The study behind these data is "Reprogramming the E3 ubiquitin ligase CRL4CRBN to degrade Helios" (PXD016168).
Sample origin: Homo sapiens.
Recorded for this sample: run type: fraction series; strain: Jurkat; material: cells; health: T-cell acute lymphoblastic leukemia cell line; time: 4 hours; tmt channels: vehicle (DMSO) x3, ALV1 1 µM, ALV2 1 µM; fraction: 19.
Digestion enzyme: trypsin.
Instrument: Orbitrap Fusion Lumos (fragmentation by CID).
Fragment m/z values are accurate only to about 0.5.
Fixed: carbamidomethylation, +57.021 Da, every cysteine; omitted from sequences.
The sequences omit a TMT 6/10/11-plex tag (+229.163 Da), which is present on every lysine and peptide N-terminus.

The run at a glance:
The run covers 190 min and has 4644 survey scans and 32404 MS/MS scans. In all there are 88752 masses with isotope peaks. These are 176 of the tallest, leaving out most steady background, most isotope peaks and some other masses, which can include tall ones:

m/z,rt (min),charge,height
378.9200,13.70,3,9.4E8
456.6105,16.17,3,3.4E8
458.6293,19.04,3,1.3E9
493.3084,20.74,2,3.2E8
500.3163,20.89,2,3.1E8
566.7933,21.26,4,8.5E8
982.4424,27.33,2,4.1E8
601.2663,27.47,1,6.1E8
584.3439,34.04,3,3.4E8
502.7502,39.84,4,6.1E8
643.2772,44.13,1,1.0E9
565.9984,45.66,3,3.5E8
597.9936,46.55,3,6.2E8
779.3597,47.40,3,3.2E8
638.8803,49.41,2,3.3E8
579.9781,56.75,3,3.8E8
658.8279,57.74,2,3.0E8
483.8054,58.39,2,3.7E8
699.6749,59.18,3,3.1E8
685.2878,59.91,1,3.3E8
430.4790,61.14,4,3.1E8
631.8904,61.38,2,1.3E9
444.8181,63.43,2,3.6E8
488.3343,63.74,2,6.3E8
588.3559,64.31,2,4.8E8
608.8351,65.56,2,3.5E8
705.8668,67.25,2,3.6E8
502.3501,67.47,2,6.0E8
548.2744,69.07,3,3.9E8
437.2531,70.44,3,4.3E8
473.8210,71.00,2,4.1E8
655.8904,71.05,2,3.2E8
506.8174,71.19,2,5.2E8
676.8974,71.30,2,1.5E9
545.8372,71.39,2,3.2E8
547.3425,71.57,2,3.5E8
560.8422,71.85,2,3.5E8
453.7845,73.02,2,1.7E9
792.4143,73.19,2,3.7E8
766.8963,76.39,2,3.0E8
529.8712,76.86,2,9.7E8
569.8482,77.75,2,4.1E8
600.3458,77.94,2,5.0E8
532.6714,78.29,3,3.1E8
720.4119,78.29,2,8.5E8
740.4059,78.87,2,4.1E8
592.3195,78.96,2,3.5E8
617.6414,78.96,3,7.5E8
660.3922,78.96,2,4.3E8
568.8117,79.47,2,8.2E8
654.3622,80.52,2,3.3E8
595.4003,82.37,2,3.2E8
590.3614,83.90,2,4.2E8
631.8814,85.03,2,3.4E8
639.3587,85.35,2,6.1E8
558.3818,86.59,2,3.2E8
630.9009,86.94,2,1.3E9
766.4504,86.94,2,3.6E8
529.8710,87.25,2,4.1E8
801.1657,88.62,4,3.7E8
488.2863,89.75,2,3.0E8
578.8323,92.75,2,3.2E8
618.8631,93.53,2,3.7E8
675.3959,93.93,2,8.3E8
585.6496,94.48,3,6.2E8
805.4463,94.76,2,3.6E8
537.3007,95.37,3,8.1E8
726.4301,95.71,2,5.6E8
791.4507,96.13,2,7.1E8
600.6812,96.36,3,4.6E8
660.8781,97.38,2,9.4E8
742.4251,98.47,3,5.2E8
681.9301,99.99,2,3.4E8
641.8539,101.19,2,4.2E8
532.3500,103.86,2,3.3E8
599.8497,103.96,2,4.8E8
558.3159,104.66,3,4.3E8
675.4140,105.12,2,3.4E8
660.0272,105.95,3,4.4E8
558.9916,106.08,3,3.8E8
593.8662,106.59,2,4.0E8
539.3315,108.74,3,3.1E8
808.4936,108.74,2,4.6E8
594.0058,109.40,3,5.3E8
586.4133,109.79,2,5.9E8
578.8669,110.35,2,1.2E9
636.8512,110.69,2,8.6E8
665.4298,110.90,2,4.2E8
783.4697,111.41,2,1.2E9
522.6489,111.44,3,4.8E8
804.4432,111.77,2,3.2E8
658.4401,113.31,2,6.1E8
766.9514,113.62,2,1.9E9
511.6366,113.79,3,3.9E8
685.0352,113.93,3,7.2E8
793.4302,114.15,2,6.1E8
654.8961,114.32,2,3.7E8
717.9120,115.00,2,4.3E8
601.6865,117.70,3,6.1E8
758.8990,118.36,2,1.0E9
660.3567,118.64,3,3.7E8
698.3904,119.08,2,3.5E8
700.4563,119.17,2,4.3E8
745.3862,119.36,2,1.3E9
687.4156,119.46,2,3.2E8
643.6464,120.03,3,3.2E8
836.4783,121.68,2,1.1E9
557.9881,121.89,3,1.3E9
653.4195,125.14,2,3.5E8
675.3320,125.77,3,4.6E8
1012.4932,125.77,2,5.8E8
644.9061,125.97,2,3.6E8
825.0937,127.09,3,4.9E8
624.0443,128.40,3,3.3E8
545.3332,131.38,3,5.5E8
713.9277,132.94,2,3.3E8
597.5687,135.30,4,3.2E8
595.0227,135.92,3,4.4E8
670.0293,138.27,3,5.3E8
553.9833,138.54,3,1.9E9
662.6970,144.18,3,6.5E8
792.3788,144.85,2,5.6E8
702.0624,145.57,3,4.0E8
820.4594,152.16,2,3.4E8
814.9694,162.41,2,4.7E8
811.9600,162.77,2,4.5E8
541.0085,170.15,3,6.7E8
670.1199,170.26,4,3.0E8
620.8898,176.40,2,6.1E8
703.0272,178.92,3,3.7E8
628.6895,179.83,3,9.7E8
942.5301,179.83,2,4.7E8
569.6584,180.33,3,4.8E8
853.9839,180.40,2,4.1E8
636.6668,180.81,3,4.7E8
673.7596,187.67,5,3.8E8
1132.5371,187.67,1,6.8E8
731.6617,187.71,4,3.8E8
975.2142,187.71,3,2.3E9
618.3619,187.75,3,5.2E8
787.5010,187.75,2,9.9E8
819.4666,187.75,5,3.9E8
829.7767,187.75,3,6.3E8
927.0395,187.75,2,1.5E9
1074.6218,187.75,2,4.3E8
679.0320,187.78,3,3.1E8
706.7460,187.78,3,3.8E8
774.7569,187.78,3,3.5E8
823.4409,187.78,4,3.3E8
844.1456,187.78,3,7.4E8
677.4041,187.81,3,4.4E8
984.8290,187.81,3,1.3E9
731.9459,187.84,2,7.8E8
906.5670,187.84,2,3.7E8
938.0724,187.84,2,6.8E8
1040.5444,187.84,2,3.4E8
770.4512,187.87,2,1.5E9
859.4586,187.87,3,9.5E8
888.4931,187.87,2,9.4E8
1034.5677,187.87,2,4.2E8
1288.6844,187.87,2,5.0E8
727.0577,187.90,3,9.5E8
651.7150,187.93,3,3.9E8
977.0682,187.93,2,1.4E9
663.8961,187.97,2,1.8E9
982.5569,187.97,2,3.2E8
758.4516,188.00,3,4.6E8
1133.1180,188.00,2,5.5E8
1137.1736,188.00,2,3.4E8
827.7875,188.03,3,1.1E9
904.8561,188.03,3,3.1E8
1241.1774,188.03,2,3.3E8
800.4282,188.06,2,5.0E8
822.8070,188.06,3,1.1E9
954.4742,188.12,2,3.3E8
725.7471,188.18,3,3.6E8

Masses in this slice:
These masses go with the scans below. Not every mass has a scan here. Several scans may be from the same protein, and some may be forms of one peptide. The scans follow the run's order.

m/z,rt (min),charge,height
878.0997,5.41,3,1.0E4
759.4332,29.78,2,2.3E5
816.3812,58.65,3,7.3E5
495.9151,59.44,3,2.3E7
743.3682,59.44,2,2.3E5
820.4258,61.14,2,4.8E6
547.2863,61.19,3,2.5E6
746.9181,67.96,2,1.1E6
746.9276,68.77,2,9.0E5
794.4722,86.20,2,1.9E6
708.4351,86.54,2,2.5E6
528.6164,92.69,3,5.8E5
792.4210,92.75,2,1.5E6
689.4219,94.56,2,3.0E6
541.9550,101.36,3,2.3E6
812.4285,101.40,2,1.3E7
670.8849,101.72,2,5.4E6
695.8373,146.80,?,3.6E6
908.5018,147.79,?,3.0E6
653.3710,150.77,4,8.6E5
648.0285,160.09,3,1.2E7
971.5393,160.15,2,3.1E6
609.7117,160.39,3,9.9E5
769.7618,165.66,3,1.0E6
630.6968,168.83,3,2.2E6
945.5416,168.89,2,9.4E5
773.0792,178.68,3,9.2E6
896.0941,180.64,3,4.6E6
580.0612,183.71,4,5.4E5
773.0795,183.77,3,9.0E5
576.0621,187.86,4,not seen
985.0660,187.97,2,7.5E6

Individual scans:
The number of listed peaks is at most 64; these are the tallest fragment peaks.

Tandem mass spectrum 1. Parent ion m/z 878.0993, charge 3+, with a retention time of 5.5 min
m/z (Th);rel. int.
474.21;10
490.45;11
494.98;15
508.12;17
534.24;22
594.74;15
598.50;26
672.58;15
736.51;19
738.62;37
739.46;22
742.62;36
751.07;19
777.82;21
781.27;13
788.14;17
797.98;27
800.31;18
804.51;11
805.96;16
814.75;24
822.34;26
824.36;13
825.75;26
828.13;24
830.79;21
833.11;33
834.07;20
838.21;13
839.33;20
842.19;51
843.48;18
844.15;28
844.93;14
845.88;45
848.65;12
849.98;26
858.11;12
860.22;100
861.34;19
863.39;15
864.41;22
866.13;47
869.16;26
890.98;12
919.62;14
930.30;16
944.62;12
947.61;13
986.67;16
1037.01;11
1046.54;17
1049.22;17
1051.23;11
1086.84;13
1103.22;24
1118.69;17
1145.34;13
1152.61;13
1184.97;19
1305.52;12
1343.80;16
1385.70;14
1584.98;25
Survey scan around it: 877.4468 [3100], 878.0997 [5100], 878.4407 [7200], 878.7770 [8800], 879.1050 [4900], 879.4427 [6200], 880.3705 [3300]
Proposed sequence: no reliable match

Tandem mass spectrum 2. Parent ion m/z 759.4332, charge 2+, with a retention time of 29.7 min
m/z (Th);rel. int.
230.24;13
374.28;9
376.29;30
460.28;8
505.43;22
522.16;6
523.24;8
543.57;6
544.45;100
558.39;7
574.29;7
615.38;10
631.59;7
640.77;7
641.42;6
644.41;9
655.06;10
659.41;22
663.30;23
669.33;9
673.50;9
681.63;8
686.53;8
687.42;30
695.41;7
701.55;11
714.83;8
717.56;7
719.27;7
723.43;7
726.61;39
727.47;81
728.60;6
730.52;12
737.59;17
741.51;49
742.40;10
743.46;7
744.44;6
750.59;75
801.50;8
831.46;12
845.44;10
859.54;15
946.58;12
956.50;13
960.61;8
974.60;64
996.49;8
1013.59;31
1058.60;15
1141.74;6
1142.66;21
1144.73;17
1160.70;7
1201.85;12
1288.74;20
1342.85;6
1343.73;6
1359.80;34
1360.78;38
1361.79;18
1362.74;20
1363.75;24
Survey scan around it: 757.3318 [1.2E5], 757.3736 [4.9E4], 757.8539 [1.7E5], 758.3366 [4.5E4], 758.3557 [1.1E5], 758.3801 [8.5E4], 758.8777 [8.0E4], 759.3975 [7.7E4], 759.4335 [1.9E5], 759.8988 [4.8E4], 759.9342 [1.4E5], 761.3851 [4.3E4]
Proposed sequence: SGPSTVSEPAK
Posterior probability: 0.99
Assigned peaks:
374.28 → b2
376.29 → y1
544.45 → y3
558.39 → b4
641.42 → b5-H2O
659.41 → b5
673.50 → y4
730.52 → a6
750.59 → p-H2O^2+
845.44 → b7
859.54 → y6
946.58 → a8
956.50 → b8-H2O
960.61 → y7
974.60 → b8
1142.66 → b10
1144.73 → y9
1201.85 → y10

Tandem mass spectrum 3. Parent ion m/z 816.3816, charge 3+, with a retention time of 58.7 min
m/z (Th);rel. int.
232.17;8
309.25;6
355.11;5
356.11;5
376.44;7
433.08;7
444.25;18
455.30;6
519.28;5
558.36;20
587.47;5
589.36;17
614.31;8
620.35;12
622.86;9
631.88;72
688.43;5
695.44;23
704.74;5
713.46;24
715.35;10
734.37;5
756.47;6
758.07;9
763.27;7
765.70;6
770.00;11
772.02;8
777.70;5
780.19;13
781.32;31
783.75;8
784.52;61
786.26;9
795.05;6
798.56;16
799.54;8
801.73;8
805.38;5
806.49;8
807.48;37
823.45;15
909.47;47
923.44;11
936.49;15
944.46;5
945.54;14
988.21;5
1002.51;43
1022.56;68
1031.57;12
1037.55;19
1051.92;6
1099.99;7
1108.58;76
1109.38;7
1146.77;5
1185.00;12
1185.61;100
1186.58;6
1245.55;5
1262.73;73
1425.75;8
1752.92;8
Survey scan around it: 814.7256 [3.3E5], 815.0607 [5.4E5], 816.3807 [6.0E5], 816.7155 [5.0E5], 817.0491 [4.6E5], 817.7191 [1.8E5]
Proposed sequence: DMGSCEIYPQTIQHNPN[+0.9840]GR
Posterior probability: 0.99
Assigned peaks:
232.17 → y2
444.25 → y4
455.30 → b6^2+
519.28 → y9^2+
558.36 → y5
620.35 → b4
622.86 → y11-H2O^2+
631.88 → y11^2+
695.44 → y6
713.46 → y12^2+
756.47 → b11^2+
770.00 → y13^2+
805.38 → y7-H2O
806.49 → y7-NH3
823.45 → y7
909.47 → b6
936.49 → y8
945.54 → b14^2+
1002.51 → b15^2+
1022.56 → b7
1037.55 → y9
1051.92 → y18^2+
1108.58 → b17^2+
1185.61 → b8
1186.58 → b8 M+1
1262.73 → y11
1425.75 → y12
1752.92 → b13

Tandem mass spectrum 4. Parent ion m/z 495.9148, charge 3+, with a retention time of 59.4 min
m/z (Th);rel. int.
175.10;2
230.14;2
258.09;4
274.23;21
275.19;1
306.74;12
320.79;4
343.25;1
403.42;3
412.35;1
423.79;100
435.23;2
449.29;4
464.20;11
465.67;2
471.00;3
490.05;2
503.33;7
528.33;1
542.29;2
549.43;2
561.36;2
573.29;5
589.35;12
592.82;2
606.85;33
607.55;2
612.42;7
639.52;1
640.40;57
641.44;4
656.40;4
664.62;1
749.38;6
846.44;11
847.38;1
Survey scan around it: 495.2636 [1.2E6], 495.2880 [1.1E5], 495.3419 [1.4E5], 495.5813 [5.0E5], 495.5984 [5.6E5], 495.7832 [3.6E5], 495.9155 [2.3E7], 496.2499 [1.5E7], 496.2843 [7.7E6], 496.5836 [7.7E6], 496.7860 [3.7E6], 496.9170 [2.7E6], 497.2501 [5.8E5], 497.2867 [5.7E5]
Proposed sequence: LCHPCWEVR
Posterior probability: 0.99
Assigned peaks:
274.23 → y2
320.79 → b3^2+
343.25 → b1
403.42 → y3
423.79 → y6^2+
449.29 → b5^2+
503.33 → b2
542.29 → b6^2+
589.35 → y4
606.85 → b7^2+
612.42 → a3
640.40 → b3
641.44 → b3 M+1
656.40 → b8^2+
749.38 → y5
846.44 → y6
847.38 → y6 M+1

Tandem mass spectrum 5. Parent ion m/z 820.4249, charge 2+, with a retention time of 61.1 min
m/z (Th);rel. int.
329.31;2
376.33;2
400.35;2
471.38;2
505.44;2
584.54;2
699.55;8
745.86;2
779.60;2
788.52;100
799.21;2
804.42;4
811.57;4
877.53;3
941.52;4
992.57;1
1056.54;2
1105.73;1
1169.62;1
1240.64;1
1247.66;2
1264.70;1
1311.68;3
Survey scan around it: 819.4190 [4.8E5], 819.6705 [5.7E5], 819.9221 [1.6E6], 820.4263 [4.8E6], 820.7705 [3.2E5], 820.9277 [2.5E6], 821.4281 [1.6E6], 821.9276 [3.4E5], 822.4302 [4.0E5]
Proposed sequence: VAALDCM[+15.9949]EEK
Posterior probability: 0.99
Assigned peaks:
329.31 → b1
376.33 → y1
400.35 → b2
471.38 → b3
505.44 → y2
584.54 → b4
699.55 → b5
811.57 → p-H2O^2+
941.52 → y5
1056.54 → y6
1247.66 → b9-NH3
1264.70 → b9
1311.68 → y9

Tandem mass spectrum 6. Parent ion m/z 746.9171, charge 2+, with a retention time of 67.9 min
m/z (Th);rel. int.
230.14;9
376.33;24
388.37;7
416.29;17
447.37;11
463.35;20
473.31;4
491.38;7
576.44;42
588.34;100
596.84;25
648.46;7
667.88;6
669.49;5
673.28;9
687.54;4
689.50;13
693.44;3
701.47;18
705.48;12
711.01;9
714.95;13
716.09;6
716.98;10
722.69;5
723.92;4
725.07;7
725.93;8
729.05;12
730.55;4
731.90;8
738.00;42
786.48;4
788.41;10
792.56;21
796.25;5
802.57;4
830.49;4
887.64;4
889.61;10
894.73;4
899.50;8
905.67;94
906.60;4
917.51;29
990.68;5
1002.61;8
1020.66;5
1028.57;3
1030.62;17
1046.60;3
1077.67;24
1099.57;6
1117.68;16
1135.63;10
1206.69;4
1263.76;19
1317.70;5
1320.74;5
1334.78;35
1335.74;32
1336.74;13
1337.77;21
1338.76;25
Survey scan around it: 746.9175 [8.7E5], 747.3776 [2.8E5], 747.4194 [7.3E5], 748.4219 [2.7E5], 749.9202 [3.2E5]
Proposed sequence: GEGDLSQ[+0.9840]LSK
Posterior probability: 0.99
Assigned peaks:
376.33 → y1
388.37 → a2
416.29 → b2
463.35 → y2
473.31 → b3
576.44 → y3
588.34 → b4
687.54 → y4-H2O
701.47 → b5
705.48 → y4
738.00 → p-H2O^2+
788.41 → b6
792.56 → y5
887.64 → y6-H2O
899.50 → b7-H2O
905.67 → y6
906.60 → y6 M+1
917.51 → b7
1020.66 → y7
1030.62 → b8
1077.67 → y8
1099.57 → b9-H2O
1117.68 → b9
1206.69 → y9

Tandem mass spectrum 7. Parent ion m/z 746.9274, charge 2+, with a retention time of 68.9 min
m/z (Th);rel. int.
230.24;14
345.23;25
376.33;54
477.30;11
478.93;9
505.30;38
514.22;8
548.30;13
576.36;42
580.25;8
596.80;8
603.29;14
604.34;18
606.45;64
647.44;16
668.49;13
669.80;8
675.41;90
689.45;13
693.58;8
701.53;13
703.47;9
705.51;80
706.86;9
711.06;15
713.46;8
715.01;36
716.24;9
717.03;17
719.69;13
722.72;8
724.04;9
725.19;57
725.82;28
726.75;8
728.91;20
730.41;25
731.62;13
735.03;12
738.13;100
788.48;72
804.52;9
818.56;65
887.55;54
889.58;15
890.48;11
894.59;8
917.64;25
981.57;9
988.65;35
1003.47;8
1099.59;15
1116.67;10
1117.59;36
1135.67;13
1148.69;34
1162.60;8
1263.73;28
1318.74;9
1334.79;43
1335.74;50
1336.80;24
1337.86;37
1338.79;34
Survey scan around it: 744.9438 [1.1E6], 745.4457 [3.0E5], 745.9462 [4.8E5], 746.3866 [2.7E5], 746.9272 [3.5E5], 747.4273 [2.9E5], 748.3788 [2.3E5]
Proposed sequence: DCAVIVTQ[+0.9840]K
Posterior probability: 0.99
Assigned peaks:
345.23 → b1
376.33 → y1
477.30 → a2
505.30 → b2 or y2
548.30 → a3
576.36 → b3
606.45 → y3
647.44 → a4
675.41 → b4
705.51 → y4
738.13 → p-H2O^2+
788.48 → b5
818.56 → y5
887.55 → b6
917.64 → y6
988.65 → y7
1099.59 → b8-H2O
1117.59 → b8
1148.69 → y8

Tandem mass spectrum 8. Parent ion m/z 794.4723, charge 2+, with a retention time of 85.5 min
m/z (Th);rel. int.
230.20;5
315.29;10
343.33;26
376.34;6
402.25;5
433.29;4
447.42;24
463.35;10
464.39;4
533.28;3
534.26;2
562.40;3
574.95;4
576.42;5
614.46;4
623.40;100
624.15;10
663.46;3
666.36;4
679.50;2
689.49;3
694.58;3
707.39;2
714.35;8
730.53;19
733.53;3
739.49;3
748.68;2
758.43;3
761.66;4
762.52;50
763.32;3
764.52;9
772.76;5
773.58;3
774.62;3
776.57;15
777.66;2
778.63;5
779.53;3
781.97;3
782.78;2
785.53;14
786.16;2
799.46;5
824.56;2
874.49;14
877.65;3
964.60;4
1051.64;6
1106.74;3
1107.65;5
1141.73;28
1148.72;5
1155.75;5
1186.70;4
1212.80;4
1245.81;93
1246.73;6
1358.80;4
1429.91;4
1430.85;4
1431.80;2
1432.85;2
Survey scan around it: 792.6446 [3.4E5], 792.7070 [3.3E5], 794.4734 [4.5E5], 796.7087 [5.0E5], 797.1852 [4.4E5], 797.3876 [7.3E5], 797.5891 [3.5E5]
Proposed sequence: LPPSSITTDAK
Posterior probability: 0.99
Assigned peaks:
315.29 → a1
343.33 → b1
376.34 → y1
447.42 → y2
562.40 → y3
574.95 → y9^2+
623.40 → y10^2+
663.46 → y4
764.52 → y5
785.53 → p-H2O^2+
824.56 → b6
877.65 → y6
964.60 → y7
1051.64 → y8
1141.73 → b9
1148.72 → y9
1212.80 → b10
1245.81 → y10
1246.73 → y10 M+1

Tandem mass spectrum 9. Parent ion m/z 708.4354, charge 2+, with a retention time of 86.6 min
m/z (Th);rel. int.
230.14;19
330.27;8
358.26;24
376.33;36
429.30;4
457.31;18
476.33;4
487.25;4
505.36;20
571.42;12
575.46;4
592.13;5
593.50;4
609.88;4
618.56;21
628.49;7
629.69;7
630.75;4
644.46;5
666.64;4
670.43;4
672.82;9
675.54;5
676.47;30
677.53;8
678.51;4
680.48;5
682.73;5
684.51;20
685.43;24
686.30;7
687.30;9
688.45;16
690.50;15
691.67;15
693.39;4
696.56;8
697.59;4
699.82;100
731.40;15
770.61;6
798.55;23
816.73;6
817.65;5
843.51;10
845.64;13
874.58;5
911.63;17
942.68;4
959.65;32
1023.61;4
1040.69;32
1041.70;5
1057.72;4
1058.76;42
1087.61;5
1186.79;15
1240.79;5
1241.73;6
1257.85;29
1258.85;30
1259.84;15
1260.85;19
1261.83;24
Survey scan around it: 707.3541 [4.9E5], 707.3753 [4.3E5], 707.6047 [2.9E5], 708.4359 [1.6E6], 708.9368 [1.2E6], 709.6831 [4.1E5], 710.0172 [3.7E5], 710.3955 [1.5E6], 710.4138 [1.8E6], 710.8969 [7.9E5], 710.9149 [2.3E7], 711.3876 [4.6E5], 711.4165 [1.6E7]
Proposed sequence: QVNNLLEK
Posterior probability: 0.99
Assigned peaks:
330.27 → a1
358.26 → b1
376.33 → y1
429.30 → a2
457.31 → b2
505.36 → y2
571.42 → b3
618.56 → y3
685.43 → b4
686.30 → b4 M+1
699.82 → p-H2O^2+
731.40 → y4
770.61 → a5
798.55 → b5
845.64 → y5
911.63 → b6
942.68 → y6-NH3
959.65 → y6
1023.61 → b7-NH3
1040.69 → b7
1058.76 → y7

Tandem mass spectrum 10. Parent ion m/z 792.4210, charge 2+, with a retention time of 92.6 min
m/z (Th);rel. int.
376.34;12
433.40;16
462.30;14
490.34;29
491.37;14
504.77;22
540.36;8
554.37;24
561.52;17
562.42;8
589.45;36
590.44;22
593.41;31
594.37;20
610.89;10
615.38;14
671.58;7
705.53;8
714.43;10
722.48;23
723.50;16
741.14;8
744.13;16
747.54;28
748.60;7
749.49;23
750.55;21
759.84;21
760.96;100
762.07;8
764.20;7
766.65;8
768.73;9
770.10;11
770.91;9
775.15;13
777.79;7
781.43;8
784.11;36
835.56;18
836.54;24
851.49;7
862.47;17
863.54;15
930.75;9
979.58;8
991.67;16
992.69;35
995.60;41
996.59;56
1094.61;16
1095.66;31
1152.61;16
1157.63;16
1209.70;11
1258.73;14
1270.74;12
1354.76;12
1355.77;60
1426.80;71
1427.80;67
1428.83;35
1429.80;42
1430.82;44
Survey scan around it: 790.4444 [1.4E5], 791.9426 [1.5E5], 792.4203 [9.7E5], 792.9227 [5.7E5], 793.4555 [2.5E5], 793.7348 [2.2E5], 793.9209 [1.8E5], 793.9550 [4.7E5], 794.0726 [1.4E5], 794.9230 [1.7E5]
Proposed sequence: PYVCLECGK
Posterior probability: 0.99
Assigned peaks:
376.34 → y1
433.40 → y2
462.30 → a2
490.34 → b2
561.52 → a3
589.45 → b3
593.41 → y3
705.53 → y4-NH3
722.48 → y4
749.49 → b4
835.56 → y5
862.47 → b5
991.67 → b6
995.60 → y6
1094.61 → y7

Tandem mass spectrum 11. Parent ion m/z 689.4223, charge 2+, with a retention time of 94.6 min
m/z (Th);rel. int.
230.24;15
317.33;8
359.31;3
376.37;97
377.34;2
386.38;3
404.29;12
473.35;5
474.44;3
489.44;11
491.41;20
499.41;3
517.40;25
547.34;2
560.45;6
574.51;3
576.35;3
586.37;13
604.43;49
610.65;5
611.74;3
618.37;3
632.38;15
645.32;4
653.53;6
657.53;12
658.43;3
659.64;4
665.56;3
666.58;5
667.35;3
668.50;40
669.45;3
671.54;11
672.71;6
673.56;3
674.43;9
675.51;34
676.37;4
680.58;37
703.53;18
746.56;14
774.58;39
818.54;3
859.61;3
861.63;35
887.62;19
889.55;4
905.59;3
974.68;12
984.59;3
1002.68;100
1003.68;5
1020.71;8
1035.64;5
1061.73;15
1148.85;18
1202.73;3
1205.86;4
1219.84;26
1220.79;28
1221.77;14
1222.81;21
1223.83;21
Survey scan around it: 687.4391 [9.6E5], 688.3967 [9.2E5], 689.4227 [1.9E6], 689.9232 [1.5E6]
Proposed sequence: SSLSVALDK
Posterior probability: 0.99
Assigned peaks:
317.33 → b1
359.31 → y1-NH3
376.37 → y1 or a2
386.38 → b2-H2O
404.29 → b2
473.35 → y2-H2O
489.44 → a3
491.41 → y2
499.41 → b3-H2O
517.40 → b3
586.37 → b4-H2O or y3-H2O
604.43 → y3 or b4
657.53 → y4-H2O
675.51 → y4
676.37 → y4 M+1
680.58 → p-H2O^2+
703.53 → b5
746.56 → a6
774.58 → y5
859.61 → a7
861.63 → y6
887.62 → b7
974.68 → y7
984.59 → b8-H2O
1002.68 → b8
1003.68 → b8 M+1
1061.73 → y8

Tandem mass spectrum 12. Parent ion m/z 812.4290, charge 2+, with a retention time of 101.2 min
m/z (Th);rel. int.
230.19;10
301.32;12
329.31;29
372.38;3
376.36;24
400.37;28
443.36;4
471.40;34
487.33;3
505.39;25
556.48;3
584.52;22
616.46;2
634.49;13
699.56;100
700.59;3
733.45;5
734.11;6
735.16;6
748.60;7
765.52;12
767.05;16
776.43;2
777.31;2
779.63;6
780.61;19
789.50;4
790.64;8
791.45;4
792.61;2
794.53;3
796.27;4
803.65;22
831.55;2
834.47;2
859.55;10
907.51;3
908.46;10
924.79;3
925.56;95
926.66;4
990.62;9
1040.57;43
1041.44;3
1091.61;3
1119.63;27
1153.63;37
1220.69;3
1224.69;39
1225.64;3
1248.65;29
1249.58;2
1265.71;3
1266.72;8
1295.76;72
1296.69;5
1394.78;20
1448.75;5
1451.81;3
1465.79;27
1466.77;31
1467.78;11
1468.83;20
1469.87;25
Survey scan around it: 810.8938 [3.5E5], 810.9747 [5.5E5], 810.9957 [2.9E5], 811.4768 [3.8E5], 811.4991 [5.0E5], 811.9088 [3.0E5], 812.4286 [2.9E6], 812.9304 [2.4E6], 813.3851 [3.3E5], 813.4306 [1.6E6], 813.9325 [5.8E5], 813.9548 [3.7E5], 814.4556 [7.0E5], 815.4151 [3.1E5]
Relative to scan 5, the neutral mass is about 15.99 Da lighter. Recurring here: that scan's b1, b2, b3, b4, b5, y1 and y2. Shifted by that mass: scan 5's b9 to 1248.65, y5 to 925.56, y6 to 1040.57, y9 to 1295.76.
Proposed sequence: VAALDCMEEK
Posterior probability: 0.99
Assigned peaks:
301.32 → a1
329.31 → b1
372.38 → a2
376.36 → y1
400.37 → b2
443.36 → a3
471.40 → b3
487.33 → y2-H2O
505.39 → y2
556.48 → a4
584.52 → b4
616.46 → y3-H2O
634.49 → y3
699.56 → b5
700.59 → b5 M+1
748.60 → y4-NH3
765.52 → y4
803.65 → p-H2O^2+
831.55 → a6
859.55 → b6
907.51 → y5-H2O
908.46 → y5-NH3
925.56 → y5
926.66 → y5 M+1
990.62 → b7
1040.57 → y6
1041.44 → y6 M+1
1091.61 → a8
1119.63 → b8
1153.63 → y7
1220.69 → a9
1224.69 → y8
1225.64 → y8 M+1
1248.65 → b9
1249.58 → b9 M+1
1295.76 → y9
1296.69 → y9 M+1

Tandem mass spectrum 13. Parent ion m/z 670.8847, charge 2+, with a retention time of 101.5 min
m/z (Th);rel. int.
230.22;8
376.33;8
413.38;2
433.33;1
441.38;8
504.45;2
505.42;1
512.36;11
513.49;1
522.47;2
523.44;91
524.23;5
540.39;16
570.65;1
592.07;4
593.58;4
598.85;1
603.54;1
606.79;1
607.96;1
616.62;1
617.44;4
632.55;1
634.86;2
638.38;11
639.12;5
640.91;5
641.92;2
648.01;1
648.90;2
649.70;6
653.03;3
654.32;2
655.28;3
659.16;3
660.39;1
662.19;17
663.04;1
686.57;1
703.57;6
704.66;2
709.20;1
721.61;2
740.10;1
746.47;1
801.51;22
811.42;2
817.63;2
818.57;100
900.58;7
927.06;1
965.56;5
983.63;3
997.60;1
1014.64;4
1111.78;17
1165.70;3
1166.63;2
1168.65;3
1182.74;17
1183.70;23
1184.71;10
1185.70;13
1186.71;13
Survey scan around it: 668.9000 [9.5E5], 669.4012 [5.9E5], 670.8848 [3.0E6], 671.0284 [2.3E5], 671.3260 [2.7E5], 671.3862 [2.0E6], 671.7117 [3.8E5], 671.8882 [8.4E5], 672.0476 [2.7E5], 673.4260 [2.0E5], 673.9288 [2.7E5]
Proposed sequence: PNVYDFK
Posterior probability: 0.99
Assigned peaks:
376.33 → y1
441.38 → b2
512.36 → a3
522.47 → b3-H2O
523.44 → y2
540.39 → b3
638.38 → y3
662.19 → p-H2O^2+
703.57 → b4
704.66 → b4 M+1
801.51 → y4
818.57 → b5
900.58 → y5
965.56 → b6
1014.64 → y6

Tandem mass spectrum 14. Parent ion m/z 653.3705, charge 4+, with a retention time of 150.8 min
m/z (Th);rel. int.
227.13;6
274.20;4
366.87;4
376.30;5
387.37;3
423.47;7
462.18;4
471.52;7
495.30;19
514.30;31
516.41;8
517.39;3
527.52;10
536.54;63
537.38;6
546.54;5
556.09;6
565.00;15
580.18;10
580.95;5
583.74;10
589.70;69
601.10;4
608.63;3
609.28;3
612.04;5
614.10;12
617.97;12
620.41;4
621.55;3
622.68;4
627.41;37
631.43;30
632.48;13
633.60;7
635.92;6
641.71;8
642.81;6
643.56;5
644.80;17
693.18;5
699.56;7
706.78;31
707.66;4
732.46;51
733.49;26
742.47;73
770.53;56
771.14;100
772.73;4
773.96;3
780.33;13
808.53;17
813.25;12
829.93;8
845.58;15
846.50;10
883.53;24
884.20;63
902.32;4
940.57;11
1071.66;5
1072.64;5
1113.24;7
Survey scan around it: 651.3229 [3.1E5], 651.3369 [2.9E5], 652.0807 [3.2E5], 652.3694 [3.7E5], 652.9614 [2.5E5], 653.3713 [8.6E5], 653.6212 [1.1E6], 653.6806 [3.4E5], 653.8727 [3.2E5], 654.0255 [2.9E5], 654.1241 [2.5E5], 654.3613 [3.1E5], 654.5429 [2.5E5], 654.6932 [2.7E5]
Proposed sequence: HIQLLVHGVGQAGPEITDELVR
Posterior probability: 0.99
Assigned peaks:
274.20 → y2
366.87 → y6^2+
387.37 → y3
423.47 → y7^2+
495.30 → b12^3+
514.30 → b13^3+
516.41 → y4
517.39 → y4 M+1
589.70 → b15^3+
608.63 → b3
614.10 → b9^2+
627.41 → b16^3+
631.43 → y5
632.48 → y5 M+1
706.78 → b11^2+
732.46 → y6
733.49 → y6 M+1
770.53 → b13^2+
771.14 → y15^2+
813.25 → b21^3+
845.58 → y7
846.50 → y7 M+1
883.53 → b15^2+
1071.66 → y9

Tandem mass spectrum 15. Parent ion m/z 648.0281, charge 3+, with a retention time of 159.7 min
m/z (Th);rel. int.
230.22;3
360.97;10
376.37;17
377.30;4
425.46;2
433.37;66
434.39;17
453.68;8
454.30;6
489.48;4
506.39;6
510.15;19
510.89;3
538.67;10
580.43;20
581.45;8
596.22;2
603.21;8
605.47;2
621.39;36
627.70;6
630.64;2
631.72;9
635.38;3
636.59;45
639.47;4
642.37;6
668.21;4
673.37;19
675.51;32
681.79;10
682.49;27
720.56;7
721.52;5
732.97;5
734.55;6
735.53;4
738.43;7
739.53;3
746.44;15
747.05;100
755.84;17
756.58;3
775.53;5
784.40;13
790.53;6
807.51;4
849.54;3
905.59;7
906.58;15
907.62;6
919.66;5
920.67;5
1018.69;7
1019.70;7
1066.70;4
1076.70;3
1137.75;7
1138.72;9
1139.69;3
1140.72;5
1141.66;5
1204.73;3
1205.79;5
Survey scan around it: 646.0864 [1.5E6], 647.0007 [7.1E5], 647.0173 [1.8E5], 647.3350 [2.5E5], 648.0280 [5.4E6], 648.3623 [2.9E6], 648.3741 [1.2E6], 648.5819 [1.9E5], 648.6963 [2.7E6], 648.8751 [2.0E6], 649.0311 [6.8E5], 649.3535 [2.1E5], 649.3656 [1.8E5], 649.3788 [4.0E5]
Proposed sequence: YEIVGNLGEGTFGK
Posterior probability: 0.99
Assigned peaks:
376.37 → y1
377.30 → y1 M+1
433.37 → y2
434.39 → y2 M+1
510.15 → b7^2+
538.67 → b8^2+
580.43 → y3
581.45 → y3 M+1
603.21 → b9^2+
631.72 → b10^2+
635.38 → b3
681.79 → b11^2+
720.56 → y5-H2O
734.55 → b4
738.43 → y5
739.53 → y5 M+1
746.44 → b12-H2O^2+
755.84 → b12^2+
784.40 → b13^2+
849.54 → y6-H2O
905.59 → b6
906.58 → y7-H2O
907.62 → y7-H2O M+1
1018.69 → b7
1204.73 → b9

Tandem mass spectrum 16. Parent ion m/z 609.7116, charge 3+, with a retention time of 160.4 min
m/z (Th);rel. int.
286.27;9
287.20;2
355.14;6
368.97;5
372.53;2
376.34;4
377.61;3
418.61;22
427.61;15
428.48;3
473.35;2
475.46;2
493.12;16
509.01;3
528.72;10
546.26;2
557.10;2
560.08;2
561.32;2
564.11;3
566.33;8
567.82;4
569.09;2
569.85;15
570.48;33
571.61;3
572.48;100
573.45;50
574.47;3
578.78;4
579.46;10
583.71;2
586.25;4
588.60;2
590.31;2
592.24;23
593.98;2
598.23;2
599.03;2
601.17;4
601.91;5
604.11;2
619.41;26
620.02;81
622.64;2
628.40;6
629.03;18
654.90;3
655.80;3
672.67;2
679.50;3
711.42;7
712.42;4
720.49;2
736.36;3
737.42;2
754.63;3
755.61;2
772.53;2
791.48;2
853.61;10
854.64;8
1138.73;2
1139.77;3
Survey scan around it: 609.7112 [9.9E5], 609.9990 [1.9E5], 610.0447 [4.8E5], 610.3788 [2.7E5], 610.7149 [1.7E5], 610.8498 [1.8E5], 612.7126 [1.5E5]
Proposed sequence: VVPQTVMATVPVK
Posterior probability: 0.99
Assigned peaks:
376.34 → y1
418.61 → b6-H2O^2+
427.61 → b6^2+
475.46 → y2
493.12 → b7^2+
528.72 → b8^2+ or y8-H2O^2+
569.85 → b9-H2O^2+
572.48 → y3
573.45 → y3 M+1
619.41 → b10-H2O^2+
628.40 → b10^2+
853.61 → b6

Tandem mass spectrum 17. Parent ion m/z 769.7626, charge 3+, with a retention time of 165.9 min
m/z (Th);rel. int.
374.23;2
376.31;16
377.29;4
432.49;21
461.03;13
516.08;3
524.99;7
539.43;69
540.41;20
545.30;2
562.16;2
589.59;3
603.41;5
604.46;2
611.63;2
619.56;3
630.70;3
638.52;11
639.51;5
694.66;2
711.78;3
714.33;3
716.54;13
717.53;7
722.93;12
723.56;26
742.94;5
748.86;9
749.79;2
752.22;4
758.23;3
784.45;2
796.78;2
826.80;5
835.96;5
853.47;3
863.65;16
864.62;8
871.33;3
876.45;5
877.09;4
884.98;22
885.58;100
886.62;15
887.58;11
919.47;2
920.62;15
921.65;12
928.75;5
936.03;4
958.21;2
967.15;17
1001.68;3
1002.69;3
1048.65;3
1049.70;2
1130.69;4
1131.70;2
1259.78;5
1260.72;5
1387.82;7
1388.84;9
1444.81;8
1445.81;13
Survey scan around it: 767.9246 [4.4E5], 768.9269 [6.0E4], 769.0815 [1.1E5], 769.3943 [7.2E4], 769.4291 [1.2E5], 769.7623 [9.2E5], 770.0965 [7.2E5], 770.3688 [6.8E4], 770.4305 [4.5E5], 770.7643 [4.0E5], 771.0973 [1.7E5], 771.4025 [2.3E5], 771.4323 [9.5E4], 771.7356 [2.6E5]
Proposed sequence: M[+15.9949]ILIGIDEEQGPQVYK
Posterior probability: 0.99
Assigned peaks:
376.31 → y1
377.29 → b1
432.49 → y5^2+
461.03 → y6^2+
524.99 → y7^2+
539.43 → y2
540.41 → y2 M+1
589.59 → y8^2+
603.41 → b3
604.46 → b3 M+1
638.52 → y3
639.51 → y3 M+1
716.54 → b4
717.53 → b4 M+1
722.93 → b11^2+
863.65 → y5
864.62 → y5 M+1
884.98 → b14^2+
920.62 → y6
1001.68 → b7
1048.65 → y7
1049.70 → y7 M+1
1130.69 → b8
1131.70 → b8 M+1
1259.78 → b9
1387.82 → b10
1444.81 → b11

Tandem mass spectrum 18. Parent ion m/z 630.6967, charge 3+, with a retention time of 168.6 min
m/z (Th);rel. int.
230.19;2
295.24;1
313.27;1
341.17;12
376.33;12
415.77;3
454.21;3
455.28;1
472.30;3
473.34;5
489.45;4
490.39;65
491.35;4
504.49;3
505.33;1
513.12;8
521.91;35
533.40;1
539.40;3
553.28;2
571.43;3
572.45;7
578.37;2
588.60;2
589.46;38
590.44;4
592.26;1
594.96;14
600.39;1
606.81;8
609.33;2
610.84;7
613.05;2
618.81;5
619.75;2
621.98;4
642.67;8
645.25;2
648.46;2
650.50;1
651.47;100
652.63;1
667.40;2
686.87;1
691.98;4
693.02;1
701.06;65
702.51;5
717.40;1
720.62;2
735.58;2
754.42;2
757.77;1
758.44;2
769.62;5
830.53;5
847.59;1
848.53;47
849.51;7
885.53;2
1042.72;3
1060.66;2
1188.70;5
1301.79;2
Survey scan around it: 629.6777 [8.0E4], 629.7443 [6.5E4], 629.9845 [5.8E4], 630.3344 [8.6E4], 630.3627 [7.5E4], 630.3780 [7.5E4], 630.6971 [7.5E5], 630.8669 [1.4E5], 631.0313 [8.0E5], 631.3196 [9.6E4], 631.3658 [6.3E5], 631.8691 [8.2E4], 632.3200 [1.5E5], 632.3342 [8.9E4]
Proposed sequence: VGFDSLPDQLVNK
Posterior probability: 0.99
Assigned peaks:
376.33 → y1
472.30 → y2-H2O
490.39 → y2
491.35 → y2 M+1
513.12 → y7-H2O^2+
521.91 → y7^2+
533.40 → b3
571.43 → y3-H2O
572.45 → y3-NH3
578.37 → y8^2+
589.46 → y3
590.44 → y3 M+1
594.96 → b9^2+
613.05 → y9-H2O^2+
621.98 → y9^2+
651.47 → b10^2+
691.98 → b11-H2O^2+
701.06 → b11^2+
702.51 → y4
735.58 → b5
848.53 → b6
849.51 → b6 M+1
1042.72 → y7
1188.70 → b9
1301.79 → b10

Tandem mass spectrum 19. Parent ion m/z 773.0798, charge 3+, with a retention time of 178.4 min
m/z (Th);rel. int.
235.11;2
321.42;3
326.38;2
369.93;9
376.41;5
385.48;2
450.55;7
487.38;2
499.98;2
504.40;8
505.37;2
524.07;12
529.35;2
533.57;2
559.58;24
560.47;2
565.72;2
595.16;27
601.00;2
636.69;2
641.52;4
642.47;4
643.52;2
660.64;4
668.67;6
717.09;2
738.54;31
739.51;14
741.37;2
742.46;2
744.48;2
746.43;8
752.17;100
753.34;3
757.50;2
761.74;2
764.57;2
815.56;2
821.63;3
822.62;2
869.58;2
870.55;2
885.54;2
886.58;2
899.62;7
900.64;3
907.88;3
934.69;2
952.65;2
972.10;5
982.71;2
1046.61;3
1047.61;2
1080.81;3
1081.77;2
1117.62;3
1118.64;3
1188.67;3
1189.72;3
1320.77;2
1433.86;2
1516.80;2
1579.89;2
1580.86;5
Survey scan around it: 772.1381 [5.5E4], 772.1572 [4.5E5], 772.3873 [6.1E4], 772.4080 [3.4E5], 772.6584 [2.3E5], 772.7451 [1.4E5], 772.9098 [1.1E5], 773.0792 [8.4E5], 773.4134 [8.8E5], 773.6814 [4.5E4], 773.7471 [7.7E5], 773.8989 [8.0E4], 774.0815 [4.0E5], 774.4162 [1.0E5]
Proposed sequence: GNQLQEFAAM[+15.9949]LMPHQK
Posterior probability: 0.60
Runners-up: GNQLQEFAAMLM[+15.9949]PHQK [0.40]
Assigned peaks, assuming the first:
321.42 → y3^2+
369.93 → y4^2+
376.41 → y1
504.40 → y2
505.37 → y2 M+1
524.07 → b7^2+
529.35 → b3
559.58 → b8^2+ or y12^3+
595.16 → b9^2+
601.00 → y8^2+
641.52 → y3
642.47 → b4
643.52 → b4 M+1
738.54 → y4
739.51 → y4 M+1
869.58 → y5
899.62 → b6
900.64 → b6 M+1
1046.61 → b7
1047.61 → b7 M+1
1117.62 → b8
1188.67 → b9
1189.72 → b9 M+1
1579.89 → b12

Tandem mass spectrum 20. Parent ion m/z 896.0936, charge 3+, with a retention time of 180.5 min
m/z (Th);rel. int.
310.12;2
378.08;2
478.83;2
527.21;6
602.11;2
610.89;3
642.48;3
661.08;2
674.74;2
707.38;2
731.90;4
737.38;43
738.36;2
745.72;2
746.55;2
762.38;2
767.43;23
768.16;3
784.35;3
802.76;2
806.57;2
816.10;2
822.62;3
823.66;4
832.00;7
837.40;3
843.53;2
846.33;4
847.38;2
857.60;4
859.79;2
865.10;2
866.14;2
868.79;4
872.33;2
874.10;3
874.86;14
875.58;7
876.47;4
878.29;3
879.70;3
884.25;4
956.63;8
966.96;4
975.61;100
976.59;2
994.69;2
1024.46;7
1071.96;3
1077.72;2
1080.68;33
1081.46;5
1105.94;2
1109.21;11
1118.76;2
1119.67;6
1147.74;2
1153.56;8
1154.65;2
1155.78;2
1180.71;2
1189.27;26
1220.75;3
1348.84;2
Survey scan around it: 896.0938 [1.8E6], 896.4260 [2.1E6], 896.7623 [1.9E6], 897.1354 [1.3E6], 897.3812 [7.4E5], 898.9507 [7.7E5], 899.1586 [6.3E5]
Proposed sequence: IADISQVYTQNAEMRPLGCCM
Posterior probability: 0.99
Assigned peaks:
310.12 → y2
527.21 → y4
642.48 → b4
731.90 → b11^2+
737.38 → y6
738.36 → y6 M+1
767.43 → b12^2+
784.35 → y13^2+
832.00 → b13^2+
857.60 → b6
956.63 → b7
975.61 → b15^2+
1024.46 → y8
1080.68 → b17^2+
1109.21 → b18^2+
1119.67 → b8
1153.56 → y9
1154.65 → y9 M+1
1189.27 → b19^2+
1220.75 → b9
1348.84 → b10

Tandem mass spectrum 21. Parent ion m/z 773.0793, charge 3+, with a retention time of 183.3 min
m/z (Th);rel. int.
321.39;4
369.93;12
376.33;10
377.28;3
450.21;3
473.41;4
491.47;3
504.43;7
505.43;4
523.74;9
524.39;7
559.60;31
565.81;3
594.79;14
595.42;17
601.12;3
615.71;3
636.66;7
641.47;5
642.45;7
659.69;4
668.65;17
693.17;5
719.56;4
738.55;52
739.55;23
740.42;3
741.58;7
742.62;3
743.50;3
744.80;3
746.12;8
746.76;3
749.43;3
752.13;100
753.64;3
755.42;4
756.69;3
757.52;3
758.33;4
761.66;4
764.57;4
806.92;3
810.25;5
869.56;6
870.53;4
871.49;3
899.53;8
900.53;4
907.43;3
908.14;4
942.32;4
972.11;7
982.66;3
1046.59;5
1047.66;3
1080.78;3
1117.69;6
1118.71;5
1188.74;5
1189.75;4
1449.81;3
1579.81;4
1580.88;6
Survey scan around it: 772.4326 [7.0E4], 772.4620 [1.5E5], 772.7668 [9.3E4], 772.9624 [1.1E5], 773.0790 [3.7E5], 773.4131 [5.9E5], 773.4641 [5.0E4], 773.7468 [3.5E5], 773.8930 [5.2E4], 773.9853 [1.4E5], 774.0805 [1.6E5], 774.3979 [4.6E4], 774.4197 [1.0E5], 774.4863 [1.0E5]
Proposed sequence: GNQLQEFAAM[+15.9949]LMPHQK
Posterior probability: 0.99
Assigned peaks:
321.39 → y3^2+
369.93 → y4^2+
376.33 → y1
377.28 → y1 M+1
504.43 → y2
523.74 → b7^2+
559.60 → b8^2+ or y12^3+
594.79 → b9^2+
601.12 → y8^2+
636.66 → y9^2+
641.47 → y3
642.45 → b4
668.65 → b10^2+
738.55 → y4
739.55 → y4 M+1
869.56 → y5
899.53 → b6
900.53 → b6 M+1
907.43 → b14^2+
982.66 → y6
1046.59 → b7
1047.66 → b7 M+1
1117.69 → b8
1118.71 → b8 M+1
1188.74 → b9
1189.75 → b9 M+1
1579.81 → b12

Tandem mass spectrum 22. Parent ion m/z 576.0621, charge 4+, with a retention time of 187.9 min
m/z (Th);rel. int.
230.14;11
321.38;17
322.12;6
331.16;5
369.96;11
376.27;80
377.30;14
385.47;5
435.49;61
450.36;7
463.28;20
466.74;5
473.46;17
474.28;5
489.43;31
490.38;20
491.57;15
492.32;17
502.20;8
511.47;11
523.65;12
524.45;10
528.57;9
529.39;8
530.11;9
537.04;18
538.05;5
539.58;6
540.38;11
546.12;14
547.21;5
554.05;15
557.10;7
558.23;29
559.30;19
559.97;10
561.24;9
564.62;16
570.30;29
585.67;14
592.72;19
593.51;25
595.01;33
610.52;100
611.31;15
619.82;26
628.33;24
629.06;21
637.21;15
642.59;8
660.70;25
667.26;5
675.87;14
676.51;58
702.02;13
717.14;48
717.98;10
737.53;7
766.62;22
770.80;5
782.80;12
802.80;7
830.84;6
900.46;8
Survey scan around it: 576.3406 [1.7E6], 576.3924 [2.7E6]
Relative to scan 21, this peptide measures about 16.00 Da lighter. Recurring here: that scan's b9^2+, y1, y3^2+ and y4^2+. Shifted by that mass, divided by the ion's charge: scan 21's b10^2+ to 660.70, y8^2+ to 592.72, y9^2+ to 628.33.
Proposed sequence: GNQLQEFAAMLMPHQK
Posterior probability: 0.99
Assigned peaks:
321.38 → y3^2+
369.96 → y4^2+
376.27 → y1
377.30 → y1 M+1
435.49 → y5^2+
592.72 → y8^2+
595.01 → b9^2+
628.33 → y9^2+
660.70 → b10^2+
702.02 → y10^2+
717.14 → b11^2+
766.62 → y11^2+
782.80 → b12^2+

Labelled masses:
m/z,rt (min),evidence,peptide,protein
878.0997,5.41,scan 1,not assigned,-
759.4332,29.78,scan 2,SGPSTVSEPAK,NFRKB
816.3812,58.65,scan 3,DMGSCEIYPQTIQHNPN[+0.9840]GR,COPB2
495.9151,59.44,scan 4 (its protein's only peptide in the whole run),LCHPCWEVR,BRAT1 (rests on one peptide)
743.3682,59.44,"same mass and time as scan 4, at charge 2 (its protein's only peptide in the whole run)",LCHPCWEVR,BRAT1 (rests on one peptide)
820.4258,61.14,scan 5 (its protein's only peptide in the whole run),VAALDCM[+15.9949]EEK,QSOX2 (rests on one peptide)
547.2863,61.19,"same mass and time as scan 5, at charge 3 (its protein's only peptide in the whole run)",VAALDCM[+15.9949]EEK,QSOX2 (rests on one peptide)
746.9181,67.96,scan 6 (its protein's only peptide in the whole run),GEGDLSQ[+0.9840]LSK,CWC15 (rests on one peptide)
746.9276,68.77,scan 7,DCAVIVTQ[+0.9840]K,PSMA6
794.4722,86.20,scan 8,LPPSSITTDAK,NFRKB
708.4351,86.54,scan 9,QVNNLLEK,COPS4
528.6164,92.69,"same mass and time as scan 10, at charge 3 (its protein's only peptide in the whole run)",PYVCLECGK,ZNF787 (rests on one peptide)
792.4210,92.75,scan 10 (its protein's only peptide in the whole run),PYVCLECGK,ZNF787 (rests on one peptide)
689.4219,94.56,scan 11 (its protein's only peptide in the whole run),SSLSVALDK,MIB2 (rests on one peptide)
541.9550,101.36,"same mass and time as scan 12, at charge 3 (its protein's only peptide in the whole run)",VAALDCMEEK,QSOX2 (rests on one peptide)
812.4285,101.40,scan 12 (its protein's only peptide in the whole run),VAALDCMEEK,QSOX2 (rests on one peptide)
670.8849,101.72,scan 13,PNVYDFK,SSU72
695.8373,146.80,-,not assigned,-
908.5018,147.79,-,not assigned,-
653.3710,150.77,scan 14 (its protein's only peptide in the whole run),HIQLLVHGVGQAGPEITDELVR,SZT2 (rests on one peptide)
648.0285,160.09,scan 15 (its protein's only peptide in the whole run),YEIVGNLGEGTFGK,CLK3 (rests on one peptide)
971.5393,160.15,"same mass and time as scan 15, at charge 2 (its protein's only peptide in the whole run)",YEIVGNLGEGTFGK,CLK3 (rests on one peptide)
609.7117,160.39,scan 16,VVPQTVMATVPVK,NFRKB
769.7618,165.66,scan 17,M[+15.9949]ILIGIDEEQGPQVYK,PSMA6
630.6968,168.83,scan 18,VGFDSLPDQLVNK,SEPTIN11 (or a close relative)
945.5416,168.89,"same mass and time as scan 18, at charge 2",VGFDSLPDQLVNK,SEPTIN11 (or a close relative)
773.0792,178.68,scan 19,GNQLQEFAAM[+15.9949]LMPHQK (site uncertain),COPS4
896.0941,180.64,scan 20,IADISQVYTQNAEMRPLGCCM,PSMA6
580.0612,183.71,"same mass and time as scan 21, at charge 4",GNQLQEFAAM[+15.9949]LMPHQK,COPS4
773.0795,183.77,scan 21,GNQLQEFAAM[+15.9949]LMPHQK,COPS4
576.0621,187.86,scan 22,GNQLQEFAAMLMPHQK,COPS4
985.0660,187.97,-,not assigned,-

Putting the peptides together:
- Scans 2, 8 and 16: 3 peptides of Nuclear factor related to kappa-B-binding protein (NFRKB, Q6P4R8). These scans cover residues 746-756, 847-859 and 955-965 of its 1299 residues.
- Scans 7, 17 and 20: 3 peptides of Proteasome subunit alpha type-6 (PSMA6, P60900). These scans cover residues 46-54 and 118-153 of its 246 residues.
- Scans 9, 19, 21 and 22: 2 peptides of COP9 signalosome complex subunit 4 (COPS4, Q9BT78). These scans cover residues 275-290 and 380-387 of its 406 residues.